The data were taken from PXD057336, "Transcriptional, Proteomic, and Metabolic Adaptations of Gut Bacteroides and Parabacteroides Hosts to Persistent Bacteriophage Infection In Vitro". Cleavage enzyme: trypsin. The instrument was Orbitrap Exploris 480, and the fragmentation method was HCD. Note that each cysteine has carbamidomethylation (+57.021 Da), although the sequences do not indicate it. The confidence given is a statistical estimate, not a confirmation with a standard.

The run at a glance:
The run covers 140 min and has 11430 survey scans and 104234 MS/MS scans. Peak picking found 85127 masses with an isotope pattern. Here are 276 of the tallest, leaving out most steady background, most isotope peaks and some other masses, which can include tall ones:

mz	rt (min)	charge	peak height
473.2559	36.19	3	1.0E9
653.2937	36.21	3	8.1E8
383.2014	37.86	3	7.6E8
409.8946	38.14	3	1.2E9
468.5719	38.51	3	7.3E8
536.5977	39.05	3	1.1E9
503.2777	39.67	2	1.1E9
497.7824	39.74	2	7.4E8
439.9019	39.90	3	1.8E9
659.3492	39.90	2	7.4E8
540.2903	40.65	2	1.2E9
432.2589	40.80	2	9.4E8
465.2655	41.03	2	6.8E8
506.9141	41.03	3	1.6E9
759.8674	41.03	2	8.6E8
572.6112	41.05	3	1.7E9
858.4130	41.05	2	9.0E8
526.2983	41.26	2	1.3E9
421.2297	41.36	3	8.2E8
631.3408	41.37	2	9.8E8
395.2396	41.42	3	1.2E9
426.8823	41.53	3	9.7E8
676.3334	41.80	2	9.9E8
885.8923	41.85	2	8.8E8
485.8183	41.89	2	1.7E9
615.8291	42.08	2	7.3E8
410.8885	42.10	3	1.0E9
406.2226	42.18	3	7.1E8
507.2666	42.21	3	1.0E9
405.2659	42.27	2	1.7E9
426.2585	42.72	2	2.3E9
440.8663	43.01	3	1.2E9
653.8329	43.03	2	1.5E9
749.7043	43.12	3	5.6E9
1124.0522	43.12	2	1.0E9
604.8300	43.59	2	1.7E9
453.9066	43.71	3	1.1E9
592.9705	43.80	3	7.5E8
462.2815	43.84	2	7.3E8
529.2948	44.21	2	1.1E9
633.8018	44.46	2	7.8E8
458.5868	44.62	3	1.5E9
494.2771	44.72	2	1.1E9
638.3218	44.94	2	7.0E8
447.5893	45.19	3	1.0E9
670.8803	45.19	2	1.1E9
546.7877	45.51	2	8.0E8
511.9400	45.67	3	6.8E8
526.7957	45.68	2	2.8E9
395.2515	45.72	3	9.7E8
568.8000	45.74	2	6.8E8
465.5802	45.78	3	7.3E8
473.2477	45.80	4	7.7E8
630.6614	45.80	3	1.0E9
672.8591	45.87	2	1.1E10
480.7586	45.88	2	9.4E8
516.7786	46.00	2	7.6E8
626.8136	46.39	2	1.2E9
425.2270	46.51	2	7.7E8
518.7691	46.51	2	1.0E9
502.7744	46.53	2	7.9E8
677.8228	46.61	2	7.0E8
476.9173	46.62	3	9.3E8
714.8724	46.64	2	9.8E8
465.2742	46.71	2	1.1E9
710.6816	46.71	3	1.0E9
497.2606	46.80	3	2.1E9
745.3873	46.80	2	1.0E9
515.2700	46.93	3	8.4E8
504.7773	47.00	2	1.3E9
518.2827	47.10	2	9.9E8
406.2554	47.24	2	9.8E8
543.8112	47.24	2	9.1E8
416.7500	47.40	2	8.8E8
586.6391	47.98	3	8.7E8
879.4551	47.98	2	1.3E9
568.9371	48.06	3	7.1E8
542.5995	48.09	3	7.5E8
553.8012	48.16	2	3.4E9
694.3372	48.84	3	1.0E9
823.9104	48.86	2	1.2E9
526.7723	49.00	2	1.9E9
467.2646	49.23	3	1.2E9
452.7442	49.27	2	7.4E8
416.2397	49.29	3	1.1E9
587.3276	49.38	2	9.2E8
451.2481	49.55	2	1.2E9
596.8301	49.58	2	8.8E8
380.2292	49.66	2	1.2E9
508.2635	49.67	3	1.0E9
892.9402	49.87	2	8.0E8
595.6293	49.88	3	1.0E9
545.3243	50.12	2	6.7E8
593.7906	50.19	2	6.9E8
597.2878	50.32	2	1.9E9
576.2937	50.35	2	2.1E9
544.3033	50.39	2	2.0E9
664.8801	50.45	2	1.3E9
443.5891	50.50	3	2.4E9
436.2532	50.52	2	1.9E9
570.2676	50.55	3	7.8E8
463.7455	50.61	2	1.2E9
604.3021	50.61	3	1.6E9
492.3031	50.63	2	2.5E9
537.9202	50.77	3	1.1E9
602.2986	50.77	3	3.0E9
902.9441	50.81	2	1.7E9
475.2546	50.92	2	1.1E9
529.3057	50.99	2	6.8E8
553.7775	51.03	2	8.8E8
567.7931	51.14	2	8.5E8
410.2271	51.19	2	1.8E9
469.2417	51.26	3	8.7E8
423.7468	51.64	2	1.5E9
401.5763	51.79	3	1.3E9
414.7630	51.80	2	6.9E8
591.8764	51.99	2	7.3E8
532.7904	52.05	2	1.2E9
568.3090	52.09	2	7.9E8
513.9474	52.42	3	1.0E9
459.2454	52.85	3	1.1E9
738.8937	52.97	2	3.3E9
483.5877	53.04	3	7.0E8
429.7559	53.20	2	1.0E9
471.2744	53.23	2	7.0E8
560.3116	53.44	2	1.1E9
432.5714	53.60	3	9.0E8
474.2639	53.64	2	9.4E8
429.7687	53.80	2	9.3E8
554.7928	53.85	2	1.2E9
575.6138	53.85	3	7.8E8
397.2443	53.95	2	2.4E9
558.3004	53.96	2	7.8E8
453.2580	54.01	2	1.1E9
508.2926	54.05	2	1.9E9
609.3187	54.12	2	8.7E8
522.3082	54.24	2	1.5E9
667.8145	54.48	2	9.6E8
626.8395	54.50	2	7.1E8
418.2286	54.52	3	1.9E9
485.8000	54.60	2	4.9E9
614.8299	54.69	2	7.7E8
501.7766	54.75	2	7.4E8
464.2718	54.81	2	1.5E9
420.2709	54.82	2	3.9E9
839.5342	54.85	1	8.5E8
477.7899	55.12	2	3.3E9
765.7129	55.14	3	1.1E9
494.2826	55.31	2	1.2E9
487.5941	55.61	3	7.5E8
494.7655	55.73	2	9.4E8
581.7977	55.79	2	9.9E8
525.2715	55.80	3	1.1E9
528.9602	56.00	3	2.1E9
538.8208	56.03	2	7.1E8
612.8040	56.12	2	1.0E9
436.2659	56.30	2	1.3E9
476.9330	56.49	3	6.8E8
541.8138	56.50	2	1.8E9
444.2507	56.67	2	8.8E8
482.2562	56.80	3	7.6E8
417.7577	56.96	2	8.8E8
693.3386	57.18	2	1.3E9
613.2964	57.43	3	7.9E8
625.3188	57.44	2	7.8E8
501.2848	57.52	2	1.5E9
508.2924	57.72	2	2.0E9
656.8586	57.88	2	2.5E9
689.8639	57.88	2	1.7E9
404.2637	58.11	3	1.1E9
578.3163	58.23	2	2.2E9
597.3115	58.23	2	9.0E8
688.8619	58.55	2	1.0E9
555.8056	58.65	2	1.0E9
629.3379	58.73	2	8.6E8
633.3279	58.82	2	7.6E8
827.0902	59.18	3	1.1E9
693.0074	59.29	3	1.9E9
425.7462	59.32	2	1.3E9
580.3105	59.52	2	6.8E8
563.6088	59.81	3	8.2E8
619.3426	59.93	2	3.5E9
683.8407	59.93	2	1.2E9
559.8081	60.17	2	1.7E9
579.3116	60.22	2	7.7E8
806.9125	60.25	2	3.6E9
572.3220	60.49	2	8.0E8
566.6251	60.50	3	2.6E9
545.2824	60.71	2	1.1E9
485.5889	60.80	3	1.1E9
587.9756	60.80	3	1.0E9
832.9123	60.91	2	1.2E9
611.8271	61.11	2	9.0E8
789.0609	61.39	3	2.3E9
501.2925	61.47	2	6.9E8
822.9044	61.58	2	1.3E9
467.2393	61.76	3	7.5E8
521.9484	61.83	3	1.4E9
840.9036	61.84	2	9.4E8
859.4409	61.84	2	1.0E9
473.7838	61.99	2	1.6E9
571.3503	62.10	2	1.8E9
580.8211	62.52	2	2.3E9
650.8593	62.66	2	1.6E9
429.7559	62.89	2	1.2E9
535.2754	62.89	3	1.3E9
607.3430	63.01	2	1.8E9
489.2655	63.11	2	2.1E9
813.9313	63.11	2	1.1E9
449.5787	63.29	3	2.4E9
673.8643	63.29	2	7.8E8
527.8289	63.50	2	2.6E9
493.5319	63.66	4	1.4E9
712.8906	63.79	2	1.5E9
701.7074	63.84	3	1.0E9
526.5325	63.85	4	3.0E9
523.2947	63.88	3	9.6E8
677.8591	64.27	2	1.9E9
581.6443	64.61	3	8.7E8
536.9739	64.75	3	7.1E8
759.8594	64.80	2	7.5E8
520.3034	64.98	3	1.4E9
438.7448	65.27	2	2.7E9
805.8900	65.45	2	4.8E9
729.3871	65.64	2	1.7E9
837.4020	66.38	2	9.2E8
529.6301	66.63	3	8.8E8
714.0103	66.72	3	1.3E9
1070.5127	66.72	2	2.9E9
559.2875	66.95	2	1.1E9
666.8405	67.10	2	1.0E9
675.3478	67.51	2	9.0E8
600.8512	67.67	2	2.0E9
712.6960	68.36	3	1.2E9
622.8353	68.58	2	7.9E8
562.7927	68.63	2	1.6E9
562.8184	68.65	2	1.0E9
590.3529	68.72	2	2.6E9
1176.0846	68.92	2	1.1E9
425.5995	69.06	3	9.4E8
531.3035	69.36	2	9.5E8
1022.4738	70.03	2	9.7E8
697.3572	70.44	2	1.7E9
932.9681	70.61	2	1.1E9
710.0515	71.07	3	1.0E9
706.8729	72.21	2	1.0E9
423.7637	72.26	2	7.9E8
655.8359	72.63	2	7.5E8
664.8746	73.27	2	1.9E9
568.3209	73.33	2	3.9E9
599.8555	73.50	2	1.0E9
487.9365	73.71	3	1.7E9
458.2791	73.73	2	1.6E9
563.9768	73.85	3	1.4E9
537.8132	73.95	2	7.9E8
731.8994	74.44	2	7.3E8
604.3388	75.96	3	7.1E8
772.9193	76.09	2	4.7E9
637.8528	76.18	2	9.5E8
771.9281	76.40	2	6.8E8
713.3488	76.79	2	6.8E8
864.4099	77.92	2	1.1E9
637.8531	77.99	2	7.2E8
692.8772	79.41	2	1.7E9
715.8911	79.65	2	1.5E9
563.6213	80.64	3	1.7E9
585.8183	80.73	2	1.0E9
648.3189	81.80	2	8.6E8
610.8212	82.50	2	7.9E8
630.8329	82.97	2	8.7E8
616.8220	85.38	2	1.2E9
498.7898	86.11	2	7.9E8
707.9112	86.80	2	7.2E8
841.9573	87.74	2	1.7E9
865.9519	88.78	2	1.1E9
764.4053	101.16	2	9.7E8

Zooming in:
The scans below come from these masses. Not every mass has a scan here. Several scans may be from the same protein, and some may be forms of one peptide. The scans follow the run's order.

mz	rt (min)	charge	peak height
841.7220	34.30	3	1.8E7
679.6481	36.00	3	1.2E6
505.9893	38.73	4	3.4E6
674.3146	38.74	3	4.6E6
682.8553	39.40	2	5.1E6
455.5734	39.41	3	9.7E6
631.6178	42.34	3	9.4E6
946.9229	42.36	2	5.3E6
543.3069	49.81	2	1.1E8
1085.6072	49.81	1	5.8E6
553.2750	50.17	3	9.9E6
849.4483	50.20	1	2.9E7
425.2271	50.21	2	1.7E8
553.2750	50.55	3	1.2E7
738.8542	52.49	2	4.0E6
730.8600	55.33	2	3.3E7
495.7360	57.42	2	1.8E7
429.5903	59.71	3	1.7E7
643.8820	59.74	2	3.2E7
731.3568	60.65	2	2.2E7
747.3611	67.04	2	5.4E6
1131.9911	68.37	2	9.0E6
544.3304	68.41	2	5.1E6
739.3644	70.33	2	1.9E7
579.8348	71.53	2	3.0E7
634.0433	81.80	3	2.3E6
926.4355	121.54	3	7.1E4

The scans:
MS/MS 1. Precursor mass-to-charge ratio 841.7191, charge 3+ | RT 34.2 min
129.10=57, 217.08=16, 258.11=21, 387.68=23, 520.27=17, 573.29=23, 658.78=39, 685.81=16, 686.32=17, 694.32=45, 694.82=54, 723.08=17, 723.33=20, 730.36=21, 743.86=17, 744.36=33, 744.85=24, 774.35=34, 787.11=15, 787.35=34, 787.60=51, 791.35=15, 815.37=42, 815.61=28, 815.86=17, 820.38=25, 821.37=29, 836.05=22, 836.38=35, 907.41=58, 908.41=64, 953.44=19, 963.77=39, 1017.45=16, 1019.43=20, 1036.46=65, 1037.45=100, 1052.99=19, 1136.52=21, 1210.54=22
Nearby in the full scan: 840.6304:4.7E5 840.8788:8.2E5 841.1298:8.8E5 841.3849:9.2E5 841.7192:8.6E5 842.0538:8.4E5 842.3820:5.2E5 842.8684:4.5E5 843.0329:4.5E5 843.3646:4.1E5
Rank 1: no confident match
A peptide near this m/z would explain some peaks: SEKEVKAEEENNVESGNETGNTK, charge 3, m/z 841.39; its peaks: 217.08 (b_2); 520.27 (y_5); 573.29 (b_5); 820.38 (y_8); 907.41 (y_9); 1036.46 (y_10)

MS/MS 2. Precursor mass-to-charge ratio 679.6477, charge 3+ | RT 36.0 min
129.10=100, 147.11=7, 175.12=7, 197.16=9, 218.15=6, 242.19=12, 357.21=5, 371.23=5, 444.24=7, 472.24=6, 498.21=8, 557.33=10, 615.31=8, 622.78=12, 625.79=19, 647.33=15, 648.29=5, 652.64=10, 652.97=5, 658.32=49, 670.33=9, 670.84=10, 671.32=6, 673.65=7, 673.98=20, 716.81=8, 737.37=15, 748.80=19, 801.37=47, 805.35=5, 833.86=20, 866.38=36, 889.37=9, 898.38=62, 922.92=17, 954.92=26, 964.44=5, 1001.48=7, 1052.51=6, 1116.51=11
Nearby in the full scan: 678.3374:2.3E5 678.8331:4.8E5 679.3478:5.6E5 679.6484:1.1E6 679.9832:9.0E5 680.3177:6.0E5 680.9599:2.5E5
Rank 1: KIEGISNANDESDREGM(+15.99)R (fairly high)
From: DNA gyrase subunit A (gyrA_1, A0A6N2VZR2, Bacteroides intestinalis)
What each peak is: 175.12 (y_1); 242.19 (b_2); 371.23 (b_3); 498.21 (y_8++); 658.32 (prec-CH4SO+++); 673.65 (prec-H2O+++); 673.98 (prec-NH3+++); 716.81 (y_13-CH4SO++); 748.80 (y_13++); 805.35 (y_14++); 833.86 (y_15++); 866.38 (y_7); 889.37 (y_16-H2O++); 898.38 (y_16++); 922.92 (y_17-CH4SO++); 954.92 (y_17++)
Likely interfering peptide: IKDSLPTGSM(+15.99)HR, charge 2, m/z 679.35; its peaks: 357.21 (b_3); 444.24 (b_4); 557.33 (b_5); 801.37 (y_7); 1001.48 (y_9); 1116.51 (y_10)

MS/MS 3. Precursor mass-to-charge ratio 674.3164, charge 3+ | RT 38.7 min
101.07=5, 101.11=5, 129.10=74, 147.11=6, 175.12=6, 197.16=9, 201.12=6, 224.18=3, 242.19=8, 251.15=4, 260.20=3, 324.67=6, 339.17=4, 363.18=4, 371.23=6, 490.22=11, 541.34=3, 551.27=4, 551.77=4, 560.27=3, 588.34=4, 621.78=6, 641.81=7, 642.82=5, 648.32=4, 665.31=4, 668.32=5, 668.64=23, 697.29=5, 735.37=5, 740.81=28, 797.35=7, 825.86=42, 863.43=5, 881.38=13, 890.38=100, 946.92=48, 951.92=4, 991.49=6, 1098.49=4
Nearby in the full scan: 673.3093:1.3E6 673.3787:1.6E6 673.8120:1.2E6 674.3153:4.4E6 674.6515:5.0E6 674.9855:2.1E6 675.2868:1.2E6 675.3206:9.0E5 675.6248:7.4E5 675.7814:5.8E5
Relative to scan 2, the neutral mass is about 15.99 Da lighter. Shared peaks include scan 2's b_2, b_3 and y_1. Moved by the same mass, divided by the ion's charge: scan 2's y_8++ to 490.22, y_13++ to 740.81, y_14++ to 797.35, y_15++ to 825.86, y_16++ to 890.38.
Rank 1: KIEGISNANDESDREGMR (high)
From: DNA gyrase subunit A (gyrA_1, A0A6N2VZR2, Bacteroides intestinalis)
What each peak is: 101.11 (a_1); 175.12 (y_1); 201.12 (internal IS); 224.18 (b_2-H2O); 242.19 (b_2); 324.67 (y_5++); 363.18 (y_3); 371.23 (b_3); 490.22 (y_8++); 541.34 (b_5); 648.32 (y_5); 668.64 (prec-NH3+++); 697.29 (y_12++); 740.81 (y_13++); 797.35 (y_14++); 825.86 (y_15++); 881.38 (y_16-H2O++); 890.38 (y_16++); 946.92 (y_17++)

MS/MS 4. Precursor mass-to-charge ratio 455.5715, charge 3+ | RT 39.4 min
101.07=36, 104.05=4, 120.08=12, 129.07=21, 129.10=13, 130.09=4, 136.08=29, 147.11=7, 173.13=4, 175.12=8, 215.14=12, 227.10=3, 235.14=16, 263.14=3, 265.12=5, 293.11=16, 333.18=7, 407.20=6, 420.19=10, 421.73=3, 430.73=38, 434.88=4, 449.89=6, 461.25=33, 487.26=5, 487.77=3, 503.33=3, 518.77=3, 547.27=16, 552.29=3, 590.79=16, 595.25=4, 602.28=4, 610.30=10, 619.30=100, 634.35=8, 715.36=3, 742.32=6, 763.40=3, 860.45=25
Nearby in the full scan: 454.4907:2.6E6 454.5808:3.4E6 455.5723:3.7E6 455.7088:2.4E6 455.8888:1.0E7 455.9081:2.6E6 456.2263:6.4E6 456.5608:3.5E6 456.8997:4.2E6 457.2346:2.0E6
Rank 1: VYEIPEGTKNSK (high)
From: DNA gyrase subunit A (gyrA_1, A0A6N2VZR2, Bacteroides intestinalis)
What each peak is: 129.10 (y_1-H2O); 130.09 (y_1-NH3); 136.08 (Y immonium); 147.11 (y_1); 235.14 (a_2); 263.14 (b_2); 421.73 (y_8-H2O++); 430.73 (y_8++); 487.26 (y_9++); 634.35 (y_6); 763.40 (y_7); 860.45 (y_8)

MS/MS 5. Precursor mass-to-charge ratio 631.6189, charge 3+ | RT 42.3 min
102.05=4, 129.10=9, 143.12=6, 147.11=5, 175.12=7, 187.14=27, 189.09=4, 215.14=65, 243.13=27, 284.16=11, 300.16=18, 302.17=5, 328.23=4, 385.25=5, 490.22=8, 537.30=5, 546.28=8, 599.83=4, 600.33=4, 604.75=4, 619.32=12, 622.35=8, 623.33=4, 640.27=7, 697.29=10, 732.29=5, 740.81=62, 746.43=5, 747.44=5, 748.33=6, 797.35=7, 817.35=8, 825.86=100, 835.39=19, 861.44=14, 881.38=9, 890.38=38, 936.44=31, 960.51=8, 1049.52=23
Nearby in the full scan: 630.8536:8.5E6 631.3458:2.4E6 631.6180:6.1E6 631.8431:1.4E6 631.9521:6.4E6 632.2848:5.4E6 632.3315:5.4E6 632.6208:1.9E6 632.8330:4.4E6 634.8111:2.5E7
Against scan 3, the neutral mass is about 128.09 Da lighter. Recurring here: that scan's y_1, y_8++, y_12++, y_13++, y_14++, y_15++ and y_16++. Moved by the same mass: scan 3's b_3 to 243.13 (b_2 here).
Rank 1: IEGISNANDESDREGMR (high)
From: DNA gyrase subunit A (gyrA_1, A0A6N2VZR2, Bacteroides intestinalis)
What each peak is: 102.05 (E immonium); 175.12 (y_1); 215.14 (a_2); 243.13 (b_2); 300.16 (b_3); 490.22 (y_8++); 604.75 (y_10++); 640.27 (y_11++); 697.29 (y_12++); 732.29 (y_13-NH3++); 740.81 (y_13++); 797.35 (y_14++); 817.35 (y_15-NH3++); 825.86 (y_15++); 881.38 (y_16-H2O++); 890.38 (y_16++)

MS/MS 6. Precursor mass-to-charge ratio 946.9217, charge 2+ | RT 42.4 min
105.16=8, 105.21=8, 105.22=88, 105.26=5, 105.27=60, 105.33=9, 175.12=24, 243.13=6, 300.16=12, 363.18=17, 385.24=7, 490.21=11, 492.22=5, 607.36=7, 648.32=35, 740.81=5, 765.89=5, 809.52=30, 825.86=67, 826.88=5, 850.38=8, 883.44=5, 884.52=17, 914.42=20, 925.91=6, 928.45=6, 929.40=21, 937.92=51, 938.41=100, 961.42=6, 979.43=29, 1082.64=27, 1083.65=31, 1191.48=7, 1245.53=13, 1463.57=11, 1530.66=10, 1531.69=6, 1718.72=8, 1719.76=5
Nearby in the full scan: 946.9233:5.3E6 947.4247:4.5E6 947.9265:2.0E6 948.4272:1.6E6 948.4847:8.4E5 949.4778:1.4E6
The same neutral mass as scan 5, at another charge and at about the same time. Shared peaks include that scan's b_2, b_3, y_1, y_8++, y_13++ and y_15++.
Rank 1: IEGISNANDESDREGMR (high)
From: DNA gyrase subunit A (gyrA_1, A0A6N2VZR2, Bacteroides intestinalis)
What each peak is: 175.12 (y_1); 243.13 (b_2); 300.16 (b_3); 363.18 (y_3); 490.21 (y_8++); 492.22 (y_4); 648.32 (y_5); 740.81 (y_13++); 825.86 (y_15++); 850.38 (y_7); 914.42 (b_9); 937.92 (prec-H2O++); 938.41 (prec-NH3++); 961.42 (y_8-H2O); 979.43 (y_8); 1191.48 (y_10-NH3); 1245.53 (b_12); 1463.57 (y_13-NH3); 1530.66 (b_14); 1718.72 (b_16)

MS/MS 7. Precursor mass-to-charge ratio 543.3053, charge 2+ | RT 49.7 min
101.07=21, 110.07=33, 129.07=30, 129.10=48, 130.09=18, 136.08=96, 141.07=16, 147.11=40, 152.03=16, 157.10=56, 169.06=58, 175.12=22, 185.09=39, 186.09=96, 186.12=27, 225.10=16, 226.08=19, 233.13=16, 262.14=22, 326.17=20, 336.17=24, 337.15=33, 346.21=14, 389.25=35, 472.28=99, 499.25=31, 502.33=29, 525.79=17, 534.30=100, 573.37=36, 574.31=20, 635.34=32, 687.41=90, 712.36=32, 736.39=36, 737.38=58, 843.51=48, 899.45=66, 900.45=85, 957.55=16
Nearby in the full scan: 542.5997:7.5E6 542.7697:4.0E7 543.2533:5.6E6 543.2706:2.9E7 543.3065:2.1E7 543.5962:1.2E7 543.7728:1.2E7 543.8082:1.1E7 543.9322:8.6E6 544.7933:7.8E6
Rank 1: QNGVNAITIR (fairly high)
From: DNA gyrase subunit A (gyrA_1, A0A6N2VZR2, Bacteroides intestinalis)
What each peak is: 101.07 (a_1); 175.12 (y_1); 225.10 (b_2-H2O); 226.08 (b_2-NH3); 389.25 (y_3); 502.33 (y_4); 534.30 (prec-H2O++); 573.37 (y_5); 687.41 (y_6); 843.51 (y_8); 957.55 (y_9)

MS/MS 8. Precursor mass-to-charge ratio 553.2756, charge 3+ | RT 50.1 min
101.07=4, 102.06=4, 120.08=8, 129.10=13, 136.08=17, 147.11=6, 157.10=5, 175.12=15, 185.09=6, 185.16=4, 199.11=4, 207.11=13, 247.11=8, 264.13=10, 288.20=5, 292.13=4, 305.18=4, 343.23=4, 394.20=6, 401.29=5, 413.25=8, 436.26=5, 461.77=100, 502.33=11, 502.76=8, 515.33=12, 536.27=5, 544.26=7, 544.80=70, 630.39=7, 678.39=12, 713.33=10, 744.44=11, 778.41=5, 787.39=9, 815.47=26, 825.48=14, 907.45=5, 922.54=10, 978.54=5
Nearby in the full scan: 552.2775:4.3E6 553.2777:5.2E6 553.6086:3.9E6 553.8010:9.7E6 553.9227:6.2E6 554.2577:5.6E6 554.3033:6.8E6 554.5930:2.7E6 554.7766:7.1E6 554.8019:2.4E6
Rank 1: YHPHGDSSVYGALVR (low)
From: DNA gyrase subunit A (gyrA_1, A0A6N2VZR2, Bacteroides intestinalis), if the peptide is right
What each peak is: 136.08 (Y immonium); 175.12 (y_1); 515.33 (y_5); 678.39 (y_6)
Likely interfering peptide: QYANQTLLR, charge 2, m/z 553.80; its peaks: 288.20 (y_2); 292.13 (b_2); 401.29 (y_3); 502.33 (y_4); 630.39 (y_5); 744.44 (y_6); 815.47 (y_7); 978.54 (y_8)

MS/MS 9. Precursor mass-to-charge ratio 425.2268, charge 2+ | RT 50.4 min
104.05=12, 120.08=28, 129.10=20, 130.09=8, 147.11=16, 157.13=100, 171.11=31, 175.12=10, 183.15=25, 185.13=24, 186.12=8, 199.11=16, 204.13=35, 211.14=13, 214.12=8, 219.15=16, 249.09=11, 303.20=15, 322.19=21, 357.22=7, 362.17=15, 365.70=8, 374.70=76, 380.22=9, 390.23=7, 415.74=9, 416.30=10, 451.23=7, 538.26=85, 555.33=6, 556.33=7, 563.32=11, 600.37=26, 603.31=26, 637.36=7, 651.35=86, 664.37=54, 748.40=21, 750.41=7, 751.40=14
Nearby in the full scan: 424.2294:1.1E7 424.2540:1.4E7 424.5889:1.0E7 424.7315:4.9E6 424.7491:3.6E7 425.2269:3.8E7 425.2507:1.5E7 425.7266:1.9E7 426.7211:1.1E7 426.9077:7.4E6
Rank 1: TPLSEFR (high)
From: DNA gyrase subunit A (gyrA_1, A0A6N2VZR2, Bacteroides intestinalis)
What each peak is: 120.08 (F immonium); 171.11 (a_2); 175.12 (y_1); 183.15 (internal PL-CO); 199.11 (b_2); 211.14 (internal PL); 322.19 (y_2); 365.70 (y_6-H2O++); 374.70 (y_6++); 451.23 (y_3); 538.26 (y_4); 651.35 (y_5); 748.40 (y_6)
Likely interfering peptide: RISPTLNVSVGK, charge 3, m/z 424.25; its peaks: 147.11 (y_1); 204.13 (y_2); 303.20 (y_3); 357.22 (b_3); 390.23 (y_4); 555.33 (b_5)

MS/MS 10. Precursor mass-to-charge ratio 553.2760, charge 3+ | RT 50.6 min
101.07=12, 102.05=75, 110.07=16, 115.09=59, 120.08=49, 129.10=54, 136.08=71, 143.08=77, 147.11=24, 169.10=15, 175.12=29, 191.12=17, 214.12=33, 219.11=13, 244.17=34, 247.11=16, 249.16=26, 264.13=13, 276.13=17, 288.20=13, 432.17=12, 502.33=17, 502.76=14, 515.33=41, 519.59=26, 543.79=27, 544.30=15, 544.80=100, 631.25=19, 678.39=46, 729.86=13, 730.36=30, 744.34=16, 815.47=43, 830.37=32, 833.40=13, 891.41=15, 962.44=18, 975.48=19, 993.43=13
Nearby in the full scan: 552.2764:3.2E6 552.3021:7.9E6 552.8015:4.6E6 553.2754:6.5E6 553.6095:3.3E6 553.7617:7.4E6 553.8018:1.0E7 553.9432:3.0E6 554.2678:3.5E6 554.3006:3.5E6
Rank 1: YHPHGDSSVYGALVR (low)
From: DNA gyrase subunit A (gyrA_1, A0A6N2VZR2, Bacteroides intestinalis), if the peptide is right
What each peak is: 110.07 (H immonium); 136.08 (Y immonium); 175.12 (y_1); 432.17 (b_8-H2O++); 515.33 (y_5); 678.39 (y_6)

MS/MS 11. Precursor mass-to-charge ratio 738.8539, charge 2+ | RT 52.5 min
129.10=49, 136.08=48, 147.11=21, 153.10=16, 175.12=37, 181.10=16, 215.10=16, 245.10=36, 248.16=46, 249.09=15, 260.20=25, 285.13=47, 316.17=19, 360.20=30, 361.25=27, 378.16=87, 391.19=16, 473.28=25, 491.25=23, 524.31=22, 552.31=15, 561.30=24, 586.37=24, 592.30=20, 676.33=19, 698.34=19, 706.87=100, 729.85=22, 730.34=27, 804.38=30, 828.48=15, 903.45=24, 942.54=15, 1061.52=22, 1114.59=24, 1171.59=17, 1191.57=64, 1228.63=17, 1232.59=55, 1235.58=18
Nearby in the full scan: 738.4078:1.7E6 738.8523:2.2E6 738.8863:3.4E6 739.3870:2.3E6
Rank 1: M(+15.99)TNGDNEIIIANR (fairly high)
From: DNA gyrase subunit A (gyrA_1, A0A6N2VZR2, Bacteroides intestinalis)
What each peak is: 175.12 (y_1); 249.09 (b_2); 360.20 (y_3); 473.28 (y_4); 586.37 (y_5); 729.85 (prec-H2O++); 730.34 (prec-NH3++); 942.54 (y_8); 1114.59 (y_10); 1228.63 (y_11)

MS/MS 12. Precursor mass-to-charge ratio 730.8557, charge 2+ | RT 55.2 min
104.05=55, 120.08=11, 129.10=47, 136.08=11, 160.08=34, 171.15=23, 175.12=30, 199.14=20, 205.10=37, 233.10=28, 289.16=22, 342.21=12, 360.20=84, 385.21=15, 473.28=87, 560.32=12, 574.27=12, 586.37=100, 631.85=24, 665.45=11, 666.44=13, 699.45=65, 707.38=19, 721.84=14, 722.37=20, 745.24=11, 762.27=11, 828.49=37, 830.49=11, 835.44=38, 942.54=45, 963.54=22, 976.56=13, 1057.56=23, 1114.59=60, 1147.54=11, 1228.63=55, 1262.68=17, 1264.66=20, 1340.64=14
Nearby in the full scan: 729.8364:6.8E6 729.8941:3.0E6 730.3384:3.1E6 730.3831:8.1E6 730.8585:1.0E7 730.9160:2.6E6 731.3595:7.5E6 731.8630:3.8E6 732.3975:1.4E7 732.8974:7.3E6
Against scan 11, this peptide measures about 16.00 Da lighter. Recurring here: that scan's y_1, y_3, y_4, y_5, y_8, y_10 and y_11. Shifted by that mass: scan 11's b_2 to 233.10.
Rank 1: MTNGDNEIIIANR (fairly high)
From: DNA gyrase subunit A (gyrA_1, A0A6N2VZR2, Bacteroides intestinalis)
What each peak is: 104.05 (M immonium); 175.12 (y_1); 205.10 (a_2); 233.10 (b_2); 289.16 (y_2); 360.20 (y_3); 473.28 (y_4); 586.37 (y_5); 699.45 (y_6); 745.24 (b_7-NH3); 762.27 (b_7); 828.49 (y_7); 942.54 (y_8); 1057.56 (y_9); 1114.59 (y_10); 1228.63 (y_11)

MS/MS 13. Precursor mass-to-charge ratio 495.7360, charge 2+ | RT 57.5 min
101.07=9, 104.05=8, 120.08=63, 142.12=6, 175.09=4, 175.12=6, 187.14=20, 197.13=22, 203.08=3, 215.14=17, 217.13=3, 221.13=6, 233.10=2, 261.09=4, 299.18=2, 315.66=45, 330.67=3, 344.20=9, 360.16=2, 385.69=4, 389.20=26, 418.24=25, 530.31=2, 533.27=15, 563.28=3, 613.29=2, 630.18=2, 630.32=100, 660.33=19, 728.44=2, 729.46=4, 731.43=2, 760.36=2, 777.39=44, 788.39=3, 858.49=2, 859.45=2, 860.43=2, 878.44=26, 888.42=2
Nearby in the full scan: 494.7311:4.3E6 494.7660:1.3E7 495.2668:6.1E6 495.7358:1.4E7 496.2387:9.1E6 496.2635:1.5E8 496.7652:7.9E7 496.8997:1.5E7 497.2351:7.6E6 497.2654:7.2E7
Rank 1: MAQPWAMR (fairly high)
From: DNA gyrase subunit A (gyrA_1, A0A6N2VZR2, Bacteroides intestinalis)
What each peak is: 101.07 (Q immonium); 104.05 (M immonium); 175.09 (a_2); 175.12 (y_1); 203.08 (b_2); 330.67 (y_5++); 563.28 (y_4); 660.33 (y_5); 788.39 (y_6)

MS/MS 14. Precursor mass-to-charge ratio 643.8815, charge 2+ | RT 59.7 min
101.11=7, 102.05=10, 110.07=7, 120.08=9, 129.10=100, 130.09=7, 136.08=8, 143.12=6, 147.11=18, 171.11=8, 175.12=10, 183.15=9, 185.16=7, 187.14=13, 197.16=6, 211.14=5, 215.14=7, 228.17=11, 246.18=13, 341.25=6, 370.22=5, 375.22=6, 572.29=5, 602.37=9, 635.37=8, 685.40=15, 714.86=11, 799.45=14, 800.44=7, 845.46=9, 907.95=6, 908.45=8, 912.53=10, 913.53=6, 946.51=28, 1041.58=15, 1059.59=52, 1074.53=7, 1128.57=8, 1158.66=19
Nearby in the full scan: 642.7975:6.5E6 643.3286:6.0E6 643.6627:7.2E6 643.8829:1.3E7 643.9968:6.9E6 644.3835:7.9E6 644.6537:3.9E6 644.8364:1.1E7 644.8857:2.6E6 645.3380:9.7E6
Rank 1: KVITDELIEVK (high)
From: DNA gyrase subunit A (gyrA_1, A0A6N2VZR2, Bacteroides intestinalis)
What each peak is: 101.11 (a_1); 102.05 (E immonium); 129.10 (y_1-H2O); 130.09 (y_1-NH3); 147.11 (y_1); 187.14 (internal IT-CO); 211.14 (b_2-NH3); 215.14 (internal IT); 228.17 (b_2); 246.18 (y_2); 341.25 (b_3); 375.22 (y_3); 635.37 (prec-NH3++); 799.45 (b_7); 845.46 (y_7); 912.53 (b_8); 946.51 (y_8); 1041.58 (b_9); 1059.59 (y_9); 1158.66 (y_10)

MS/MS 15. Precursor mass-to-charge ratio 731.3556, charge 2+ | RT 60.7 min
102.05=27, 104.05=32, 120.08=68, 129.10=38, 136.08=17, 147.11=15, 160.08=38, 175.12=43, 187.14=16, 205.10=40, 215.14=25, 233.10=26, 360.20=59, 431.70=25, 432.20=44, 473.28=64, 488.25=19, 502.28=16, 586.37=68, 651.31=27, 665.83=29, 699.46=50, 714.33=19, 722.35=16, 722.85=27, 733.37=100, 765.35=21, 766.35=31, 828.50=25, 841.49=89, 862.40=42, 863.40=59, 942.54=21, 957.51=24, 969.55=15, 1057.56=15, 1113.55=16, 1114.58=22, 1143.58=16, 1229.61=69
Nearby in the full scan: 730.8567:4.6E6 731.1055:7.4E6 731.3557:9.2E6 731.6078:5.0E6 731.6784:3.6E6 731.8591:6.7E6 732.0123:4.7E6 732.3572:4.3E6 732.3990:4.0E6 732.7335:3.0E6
Relative to scan 12, this peptide measures about 1.00 Da heavier. Recurring here: scan 12's y_3, y_4, y_5, y_6, y_7, y_8, y_9 and y_10. Moved by the same mass: scan 12's y_11 to 1229.61.
Rank 1: MTN(+0.98)GDNEIIIANR (high)
From: DNA gyrase subunit A (gyrA_1, A0A6N2VZR2, Bacteroides intestinalis)
What each peak is: 102.05 (E immonium); 104.05 (M immonium); 175.12 (y_1); 205.10 (a_2); 233.10 (b_2); 360.20 (y_3); 473.28 (y_4); 586.37 (y_5); 665.83 (y_12++); 699.46 (y_6); 722.35 (prec-H2O++); 722.85 (prec-H2O++ isotope); 828.50 (y_7); 942.54 (y_8); 1057.56 (y_9); 1114.58 (y_10); 1229.61 (y_11)

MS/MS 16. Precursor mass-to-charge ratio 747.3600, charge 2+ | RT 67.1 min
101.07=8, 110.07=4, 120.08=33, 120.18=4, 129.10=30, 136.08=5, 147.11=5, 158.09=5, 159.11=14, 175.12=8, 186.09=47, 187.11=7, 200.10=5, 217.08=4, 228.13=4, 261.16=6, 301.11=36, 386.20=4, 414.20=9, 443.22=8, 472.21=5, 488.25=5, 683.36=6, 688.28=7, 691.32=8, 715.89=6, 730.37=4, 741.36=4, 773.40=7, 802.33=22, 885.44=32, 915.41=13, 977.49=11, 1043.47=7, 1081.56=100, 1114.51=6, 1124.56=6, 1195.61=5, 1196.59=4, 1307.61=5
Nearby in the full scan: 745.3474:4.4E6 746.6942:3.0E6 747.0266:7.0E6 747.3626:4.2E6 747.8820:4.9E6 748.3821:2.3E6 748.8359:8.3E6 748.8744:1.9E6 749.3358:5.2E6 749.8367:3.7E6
Rank 1: SVTDDNDLM(+15.99)IINK (fairly high)
From: DNA gyrase subunit A (gyrA_1, A0A6N2VZR2, Bacteroides intestinalis)
What each peak is: 129.10 (y_1-H2O); 147.11 (y_1); 159.11 (a_2); 187.11 (b_2); 261.16 (y_2); 1307.61 (y_11)
Likely interfering peptide: KLTDSEVFGFAQINSEHCR, charge 3, m/z 746.69; its peaks: 175.12 (y_1); 472.21 (y_3); 688.28 (y_5); 773.40 (b_7); 802.33 (y_6); 915.41 (y_7); 977.49 (b_9); 1043.47 (y_8); 1114.51 (y_9); 1124.56 (b_10)

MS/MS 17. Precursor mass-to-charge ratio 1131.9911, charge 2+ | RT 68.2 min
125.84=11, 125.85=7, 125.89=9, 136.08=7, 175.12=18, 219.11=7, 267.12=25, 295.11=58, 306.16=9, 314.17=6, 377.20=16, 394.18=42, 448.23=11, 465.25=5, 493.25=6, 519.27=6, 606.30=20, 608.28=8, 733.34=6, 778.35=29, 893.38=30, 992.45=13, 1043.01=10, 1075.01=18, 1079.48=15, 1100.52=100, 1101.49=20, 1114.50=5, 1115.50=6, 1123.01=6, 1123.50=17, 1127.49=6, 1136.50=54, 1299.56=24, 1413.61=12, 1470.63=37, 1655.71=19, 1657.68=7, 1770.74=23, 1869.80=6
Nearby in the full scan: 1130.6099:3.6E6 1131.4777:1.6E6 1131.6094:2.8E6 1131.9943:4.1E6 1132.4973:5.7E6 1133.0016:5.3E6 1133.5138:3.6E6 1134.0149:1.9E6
Rank 1: YMVVDGQGNYGSVDGDSAAAMR (high)
From: DNA gyrase subunit A (gyrA_1, A0A6N2VZR2, Bacteroides intestinalis)
What each peak is: 136.08 (Y immonium); 175.12 (y_1); 267.12 (a_2); 295.11 (b_2); 306.16 (y_2); 314.17 (internal VVD); 377.20 (y_3); 394.18 (b_3); 448.23 (y_4); 465.25 (a_4); 493.25 (b_4); 519.27 (y_5); 606.30 (y_6); 608.28 (b_5); 778.35 (y_8); 893.38 (y_9); 992.45 (y_10); 1079.48 (y_11); 1127.49 (b_10); 1136.50 (y_12); 1299.56 (y_13); 1413.61 (y_14); 1470.63 (y_15); 1655.71 (y_17); 1657.68 (b_16); 1770.74 (y_18); 1869.80 (y_19)

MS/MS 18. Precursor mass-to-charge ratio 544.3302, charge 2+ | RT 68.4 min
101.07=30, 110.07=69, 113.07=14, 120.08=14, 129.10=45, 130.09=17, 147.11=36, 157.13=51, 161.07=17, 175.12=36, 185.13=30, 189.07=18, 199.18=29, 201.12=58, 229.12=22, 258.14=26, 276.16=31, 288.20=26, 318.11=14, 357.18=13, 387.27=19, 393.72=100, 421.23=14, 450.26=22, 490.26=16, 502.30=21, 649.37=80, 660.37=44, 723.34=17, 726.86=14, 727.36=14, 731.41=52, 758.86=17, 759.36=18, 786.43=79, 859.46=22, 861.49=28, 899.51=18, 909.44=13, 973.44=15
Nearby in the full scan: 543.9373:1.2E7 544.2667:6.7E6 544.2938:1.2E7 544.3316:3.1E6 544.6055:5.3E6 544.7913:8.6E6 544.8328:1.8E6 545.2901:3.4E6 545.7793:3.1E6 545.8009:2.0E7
Rank 1: LLNLKDMIK (fairly high)
From: DNA gyrase subunit A (gyrA_1, A0A6N2VZR2, Bacteroides intestinalis)
What each peak is: 129.10 (y_1-H2O); 130.09 (y_1-NH3); 147.11 (y_1); 199.18 (a_2); 861.49 (y_7)
Likely interfering peptide: DLQAGLSDLR, charge 2, m/z 544.29; its peaks: 175.12 (y_1); 229.12 (b_2); 288.20 (y_2); 357.18 (b_3); 490.26 (y_4); 660.37 (y_6); 731.41 (y_7); 859.46 (y_8)

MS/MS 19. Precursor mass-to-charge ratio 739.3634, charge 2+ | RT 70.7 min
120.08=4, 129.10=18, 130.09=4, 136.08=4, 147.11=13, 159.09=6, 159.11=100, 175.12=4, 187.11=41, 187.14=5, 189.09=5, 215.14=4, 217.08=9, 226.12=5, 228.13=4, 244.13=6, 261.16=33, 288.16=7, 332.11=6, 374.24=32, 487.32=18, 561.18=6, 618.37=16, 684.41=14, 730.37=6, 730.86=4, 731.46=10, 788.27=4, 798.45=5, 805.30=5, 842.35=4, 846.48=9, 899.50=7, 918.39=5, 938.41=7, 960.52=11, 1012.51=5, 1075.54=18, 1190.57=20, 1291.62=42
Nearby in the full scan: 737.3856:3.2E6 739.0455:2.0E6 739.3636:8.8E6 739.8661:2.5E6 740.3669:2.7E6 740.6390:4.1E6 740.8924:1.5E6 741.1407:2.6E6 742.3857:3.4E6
Compared with scan 16, this peptide measures about 15.99 Da lighter. Shared peaks include that scan's b_2, y_1 and y_2. Shifted by that mass: scan 16's y_11 to 1291.62.
Rank 1: SVTDDNDLMIINK (high)
From: DNA gyrase subunit A (gyrA_1, A0A6N2VZR2, Bacteroides intestinalis)
What each peak is: 129.10 (y_1-H2O); 130.09 (y_1-NH3); 147.11 (y_1); 159.11 (a_2); 187.11 (b_2); 189.09 (internal TD-CO); 217.08 (internal TD); 228.13 (internal IN); 244.13 (y_2-NH3); 261.16 (y_2); 288.16 (b_3); 332.11 (internal TDD); 374.24 (y_3); 487.32 (y_4); 618.37 (y_5); 730.86 (prec-NH3++); 842.35 (b_8-H2O); 846.48 (y_7); 960.52 (y_8); 1075.54 (y_9); 1190.57 (y_10); 1291.62 (y_11)

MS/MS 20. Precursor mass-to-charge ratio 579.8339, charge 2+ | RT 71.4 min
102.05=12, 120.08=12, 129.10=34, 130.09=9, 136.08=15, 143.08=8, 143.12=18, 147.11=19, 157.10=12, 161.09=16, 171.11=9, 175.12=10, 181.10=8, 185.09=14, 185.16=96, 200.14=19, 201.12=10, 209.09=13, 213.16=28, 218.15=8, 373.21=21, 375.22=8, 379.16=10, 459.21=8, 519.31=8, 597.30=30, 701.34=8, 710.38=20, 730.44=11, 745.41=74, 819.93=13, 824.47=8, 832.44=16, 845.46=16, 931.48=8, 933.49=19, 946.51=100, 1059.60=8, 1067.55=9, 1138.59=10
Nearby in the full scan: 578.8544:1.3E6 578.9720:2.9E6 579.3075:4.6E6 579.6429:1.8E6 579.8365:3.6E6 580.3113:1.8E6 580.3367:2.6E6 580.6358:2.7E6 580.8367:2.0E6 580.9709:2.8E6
Compared with scan 14, the neutral mass is about 128.10 Da lighter. Recurring here: scan 14's y_1, y_3, y_7, y_8 and y_9. Shifted by that mass: scan 14's b_3 to 213.16 (b_2 here).
Rank 1: VITDELIEVK (high)
From: DNA gyrase subunit A (gyrA_1, A0A6N2VZR2, Bacteroides intestinalis)
What each peak is: 102.05 (E immonium); 129.10 (y_1-H2O); 130.09 (y_1-NH3); 147.11 (y_1); 185.16 (a_2); 213.16 (b_2); 375.22 (y_3); 459.21 (internal ITDE); 730.44 (y_6); 845.46 (y_7); 946.51 (y_8); 1059.60 (y_9)

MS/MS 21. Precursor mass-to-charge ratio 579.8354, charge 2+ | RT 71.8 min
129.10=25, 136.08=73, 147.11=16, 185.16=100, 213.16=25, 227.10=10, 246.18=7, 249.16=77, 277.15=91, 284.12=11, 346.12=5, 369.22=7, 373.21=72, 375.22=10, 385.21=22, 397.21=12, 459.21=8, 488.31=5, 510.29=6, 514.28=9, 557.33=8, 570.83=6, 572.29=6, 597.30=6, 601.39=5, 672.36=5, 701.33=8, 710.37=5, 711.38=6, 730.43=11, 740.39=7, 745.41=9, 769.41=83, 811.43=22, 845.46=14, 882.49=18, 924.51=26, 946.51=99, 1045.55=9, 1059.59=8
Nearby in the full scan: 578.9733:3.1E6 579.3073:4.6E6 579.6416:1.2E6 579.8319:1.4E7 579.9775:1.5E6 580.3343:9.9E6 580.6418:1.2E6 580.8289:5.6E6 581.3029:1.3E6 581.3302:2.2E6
The same precursor as scan 20 and at about the same time. Recurring here: that scan's b_2, y_1, y_3, y_6, y_7, y_8 and y_9.
Rank 1: VITDELIEVK (high)
From: DNA gyrase subunit A (gyrA_1, A0A6N2VZR2, Bacteroides intestinalis)
What each peak is: 129.10 (y_1-H2O); 147.11 (y_1); 185.16 (a_2); 213.16 (b_2); 246.18 (y_2); 346.12 (internal TDE); 375.22 (y_3); 459.21 (internal ITDE); 488.31 (y_4); 570.83 (prec-H2O++); 601.39 (y_5); 730.43 (y_6); 845.46 (y_7); 946.51 (y_8); 1059.59 (y_9)
Likely interfering peptide: IYIPDAIPEK, charge 2, m/z 579.83; its peaks: 277.15 (b_2); 373.21 (y_3); 557.33 (y_5); 672.36 (y_6); 769.41 (y_7); 882.49 (y_8); 1045.55 (y_9)

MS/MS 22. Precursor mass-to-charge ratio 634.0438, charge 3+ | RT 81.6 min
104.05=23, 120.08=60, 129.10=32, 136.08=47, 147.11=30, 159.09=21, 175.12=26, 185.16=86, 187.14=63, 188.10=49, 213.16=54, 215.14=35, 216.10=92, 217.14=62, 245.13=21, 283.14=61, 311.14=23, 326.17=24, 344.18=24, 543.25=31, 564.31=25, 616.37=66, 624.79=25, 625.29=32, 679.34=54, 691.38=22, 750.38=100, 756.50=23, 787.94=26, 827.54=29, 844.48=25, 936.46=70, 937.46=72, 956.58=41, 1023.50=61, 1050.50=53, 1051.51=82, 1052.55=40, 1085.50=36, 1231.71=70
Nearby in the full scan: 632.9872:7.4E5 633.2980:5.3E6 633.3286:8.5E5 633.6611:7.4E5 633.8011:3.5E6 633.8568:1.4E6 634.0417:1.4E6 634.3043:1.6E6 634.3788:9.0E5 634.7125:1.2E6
Rank 1: IVITEIPYGVNKAELIK (fairly high)
From: DNA gyrase subunit A (gyrA_1, A0A6N2VZR2, Bacteroides intestinalis)
What each peak is: 129.10 (y_1-H2O); 136.08 (Y immonium); 147.11 (y_1); 185.16 (a_2); 187.14 (y_3++); 213.16 (b_2); 326.17 (internal ITE-H2O); 344.18 (internal ITE); 787.94 (y_14++); 844.48 (y_15++); 1231.71 (y_11)
Likely interfering peptide: NTNWADEIFR, charge 2, m/z 633.30; its peaks: 175.12 (y_1); 216.10 (b_2); 564.31 (y_4); 679.34 (y_5); 750.38 (y_6); 936.46 (y_7); 1050.50 (y_8)

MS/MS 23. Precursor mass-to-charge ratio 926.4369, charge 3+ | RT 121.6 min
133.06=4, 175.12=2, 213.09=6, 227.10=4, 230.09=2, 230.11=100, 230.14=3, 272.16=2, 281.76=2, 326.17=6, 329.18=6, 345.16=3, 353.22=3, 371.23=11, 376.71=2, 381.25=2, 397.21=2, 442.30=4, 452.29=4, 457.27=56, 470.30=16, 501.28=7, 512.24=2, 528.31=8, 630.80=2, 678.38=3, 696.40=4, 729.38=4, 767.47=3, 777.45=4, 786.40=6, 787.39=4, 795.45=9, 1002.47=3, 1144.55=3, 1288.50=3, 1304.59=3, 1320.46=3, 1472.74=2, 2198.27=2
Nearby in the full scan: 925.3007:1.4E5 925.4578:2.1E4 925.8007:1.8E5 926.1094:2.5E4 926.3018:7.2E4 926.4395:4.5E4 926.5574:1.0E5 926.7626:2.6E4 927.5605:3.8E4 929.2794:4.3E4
Rank 1: no reliable match
A peptide near this m/z would explain some peaks: NMVTGAAQMDGAIIVCAATDGPMPQTR, charge 3, m/z 926.10; its peaks: 175.12 (y_1); 345.16 (b_3); 501.28 (y_4); 729.38 (y_6); 1002.47 (y_9); 1144.55 (y_11)

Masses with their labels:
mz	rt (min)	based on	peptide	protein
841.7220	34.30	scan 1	not assigned	-
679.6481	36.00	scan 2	KIEGISNANDESDREGM(+15.99)R	DNA gyrase subunit A (A0A6N2VZR2)
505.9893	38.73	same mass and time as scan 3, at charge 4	KIEGISNANDESDREGMR	DNA gyrase subunit A (A0A6N2VZR2)
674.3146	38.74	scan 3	KIEGISNANDESDREGMR	DNA gyrase subunit A (A0A6N2VZR2)
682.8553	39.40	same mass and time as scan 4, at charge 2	VYEIPEGTKNSK	DNA gyrase subunit A (A0A6N2VZR2)
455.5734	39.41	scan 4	VYEIPEGTKNSK	DNA gyrase subunit A (A0A6N2VZR2)
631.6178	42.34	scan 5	IEGISNANDESDREGMR	DNA gyrase subunit A (A0A6N2VZR2)
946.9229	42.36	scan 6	IEGISNANDESDREGMR	DNA gyrase subunit A (A0A6N2VZR2)
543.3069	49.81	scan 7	QNGVNAITIR	DNA gyrase subunit A (A0A6N2VZR2)
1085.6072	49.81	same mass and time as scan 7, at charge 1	QNGVNAITIR	DNA gyrase subunit A (A0A6N2VZR2)
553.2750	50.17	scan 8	YHPHGDSSVYGALVR (uncertain)	DNA gyrase subunit A (A0A6N2VZR2), if the peptide is right
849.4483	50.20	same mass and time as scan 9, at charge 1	TPLSEFR	DNA gyrase subunit A (A0A6N2VZR2)
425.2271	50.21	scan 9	TPLSEFR	DNA gyrase subunit A (A0A6N2VZR2)
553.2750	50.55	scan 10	YHPHGDSSVYGALVR (uncertain)	DNA gyrase subunit A (A0A6N2VZR2), if the peptide is right
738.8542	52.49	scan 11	M(+15.99)TNGDNEIIIANR	DNA gyrase subunit A (A0A6N2VZR2)
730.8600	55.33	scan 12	MTNGDNEIIIANR	DNA gyrase subunit A (A0A6N2VZR2)
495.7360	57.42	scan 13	MAQPWAMR	DNA gyrase subunit A (A0A6N2VZR2)
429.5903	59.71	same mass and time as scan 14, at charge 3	KVITDELIEVK	DNA gyrase subunit A (A0A6N2VZR2)
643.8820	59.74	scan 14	KVITDELIEVK	DNA gyrase subunit A (A0A6N2VZR2)
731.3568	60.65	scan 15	MTN(+0.98)GDNEIIIANR	DNA gyrase subunit A (A0A6N2VZR2)
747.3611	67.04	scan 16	SVTDDNDLM(+15.99)IINK	DNA gyrase subunit A (A0A6N2VZR2)
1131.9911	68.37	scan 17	YMVVDGQGNYGSVDGDSAAAMR	DNA gyrase subunit A (A0A6N2VZR2)
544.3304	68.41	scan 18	LLNLKDMIK	DNA gyrase subunit A (A0A6N2VZR2)
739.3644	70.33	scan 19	SVTDDNDLMIINK	DNA gyrase subunit A (A0A6N2VZR2)
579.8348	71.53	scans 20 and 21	VITDELIEVK	DNA gyrase subunit A (A0A6N2VZR2)
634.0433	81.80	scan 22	IVITEIPYGVNKAELIK	DNA gyrase subunit A (A0A6N2VZR2)
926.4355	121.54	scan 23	not assigned	-

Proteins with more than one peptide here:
- Scans 2, 3, 4, 5, 6, 7, 9, 11, 12, 13, 14, 15, 16, 17, 18, 19, 20, 21 and 22: 13 peptides of DNA gyrase subunit A (gyrA_1, A0A6N2VZR2, Bacteroides intestinalis). These scans cover residues 91-120, 256-272, 282-299, 341-349, 463-473, 515-521, 567-578, 636-645, 655-667 and 760-772 of its 856 residues. Scans 8 and 10 may belong here too.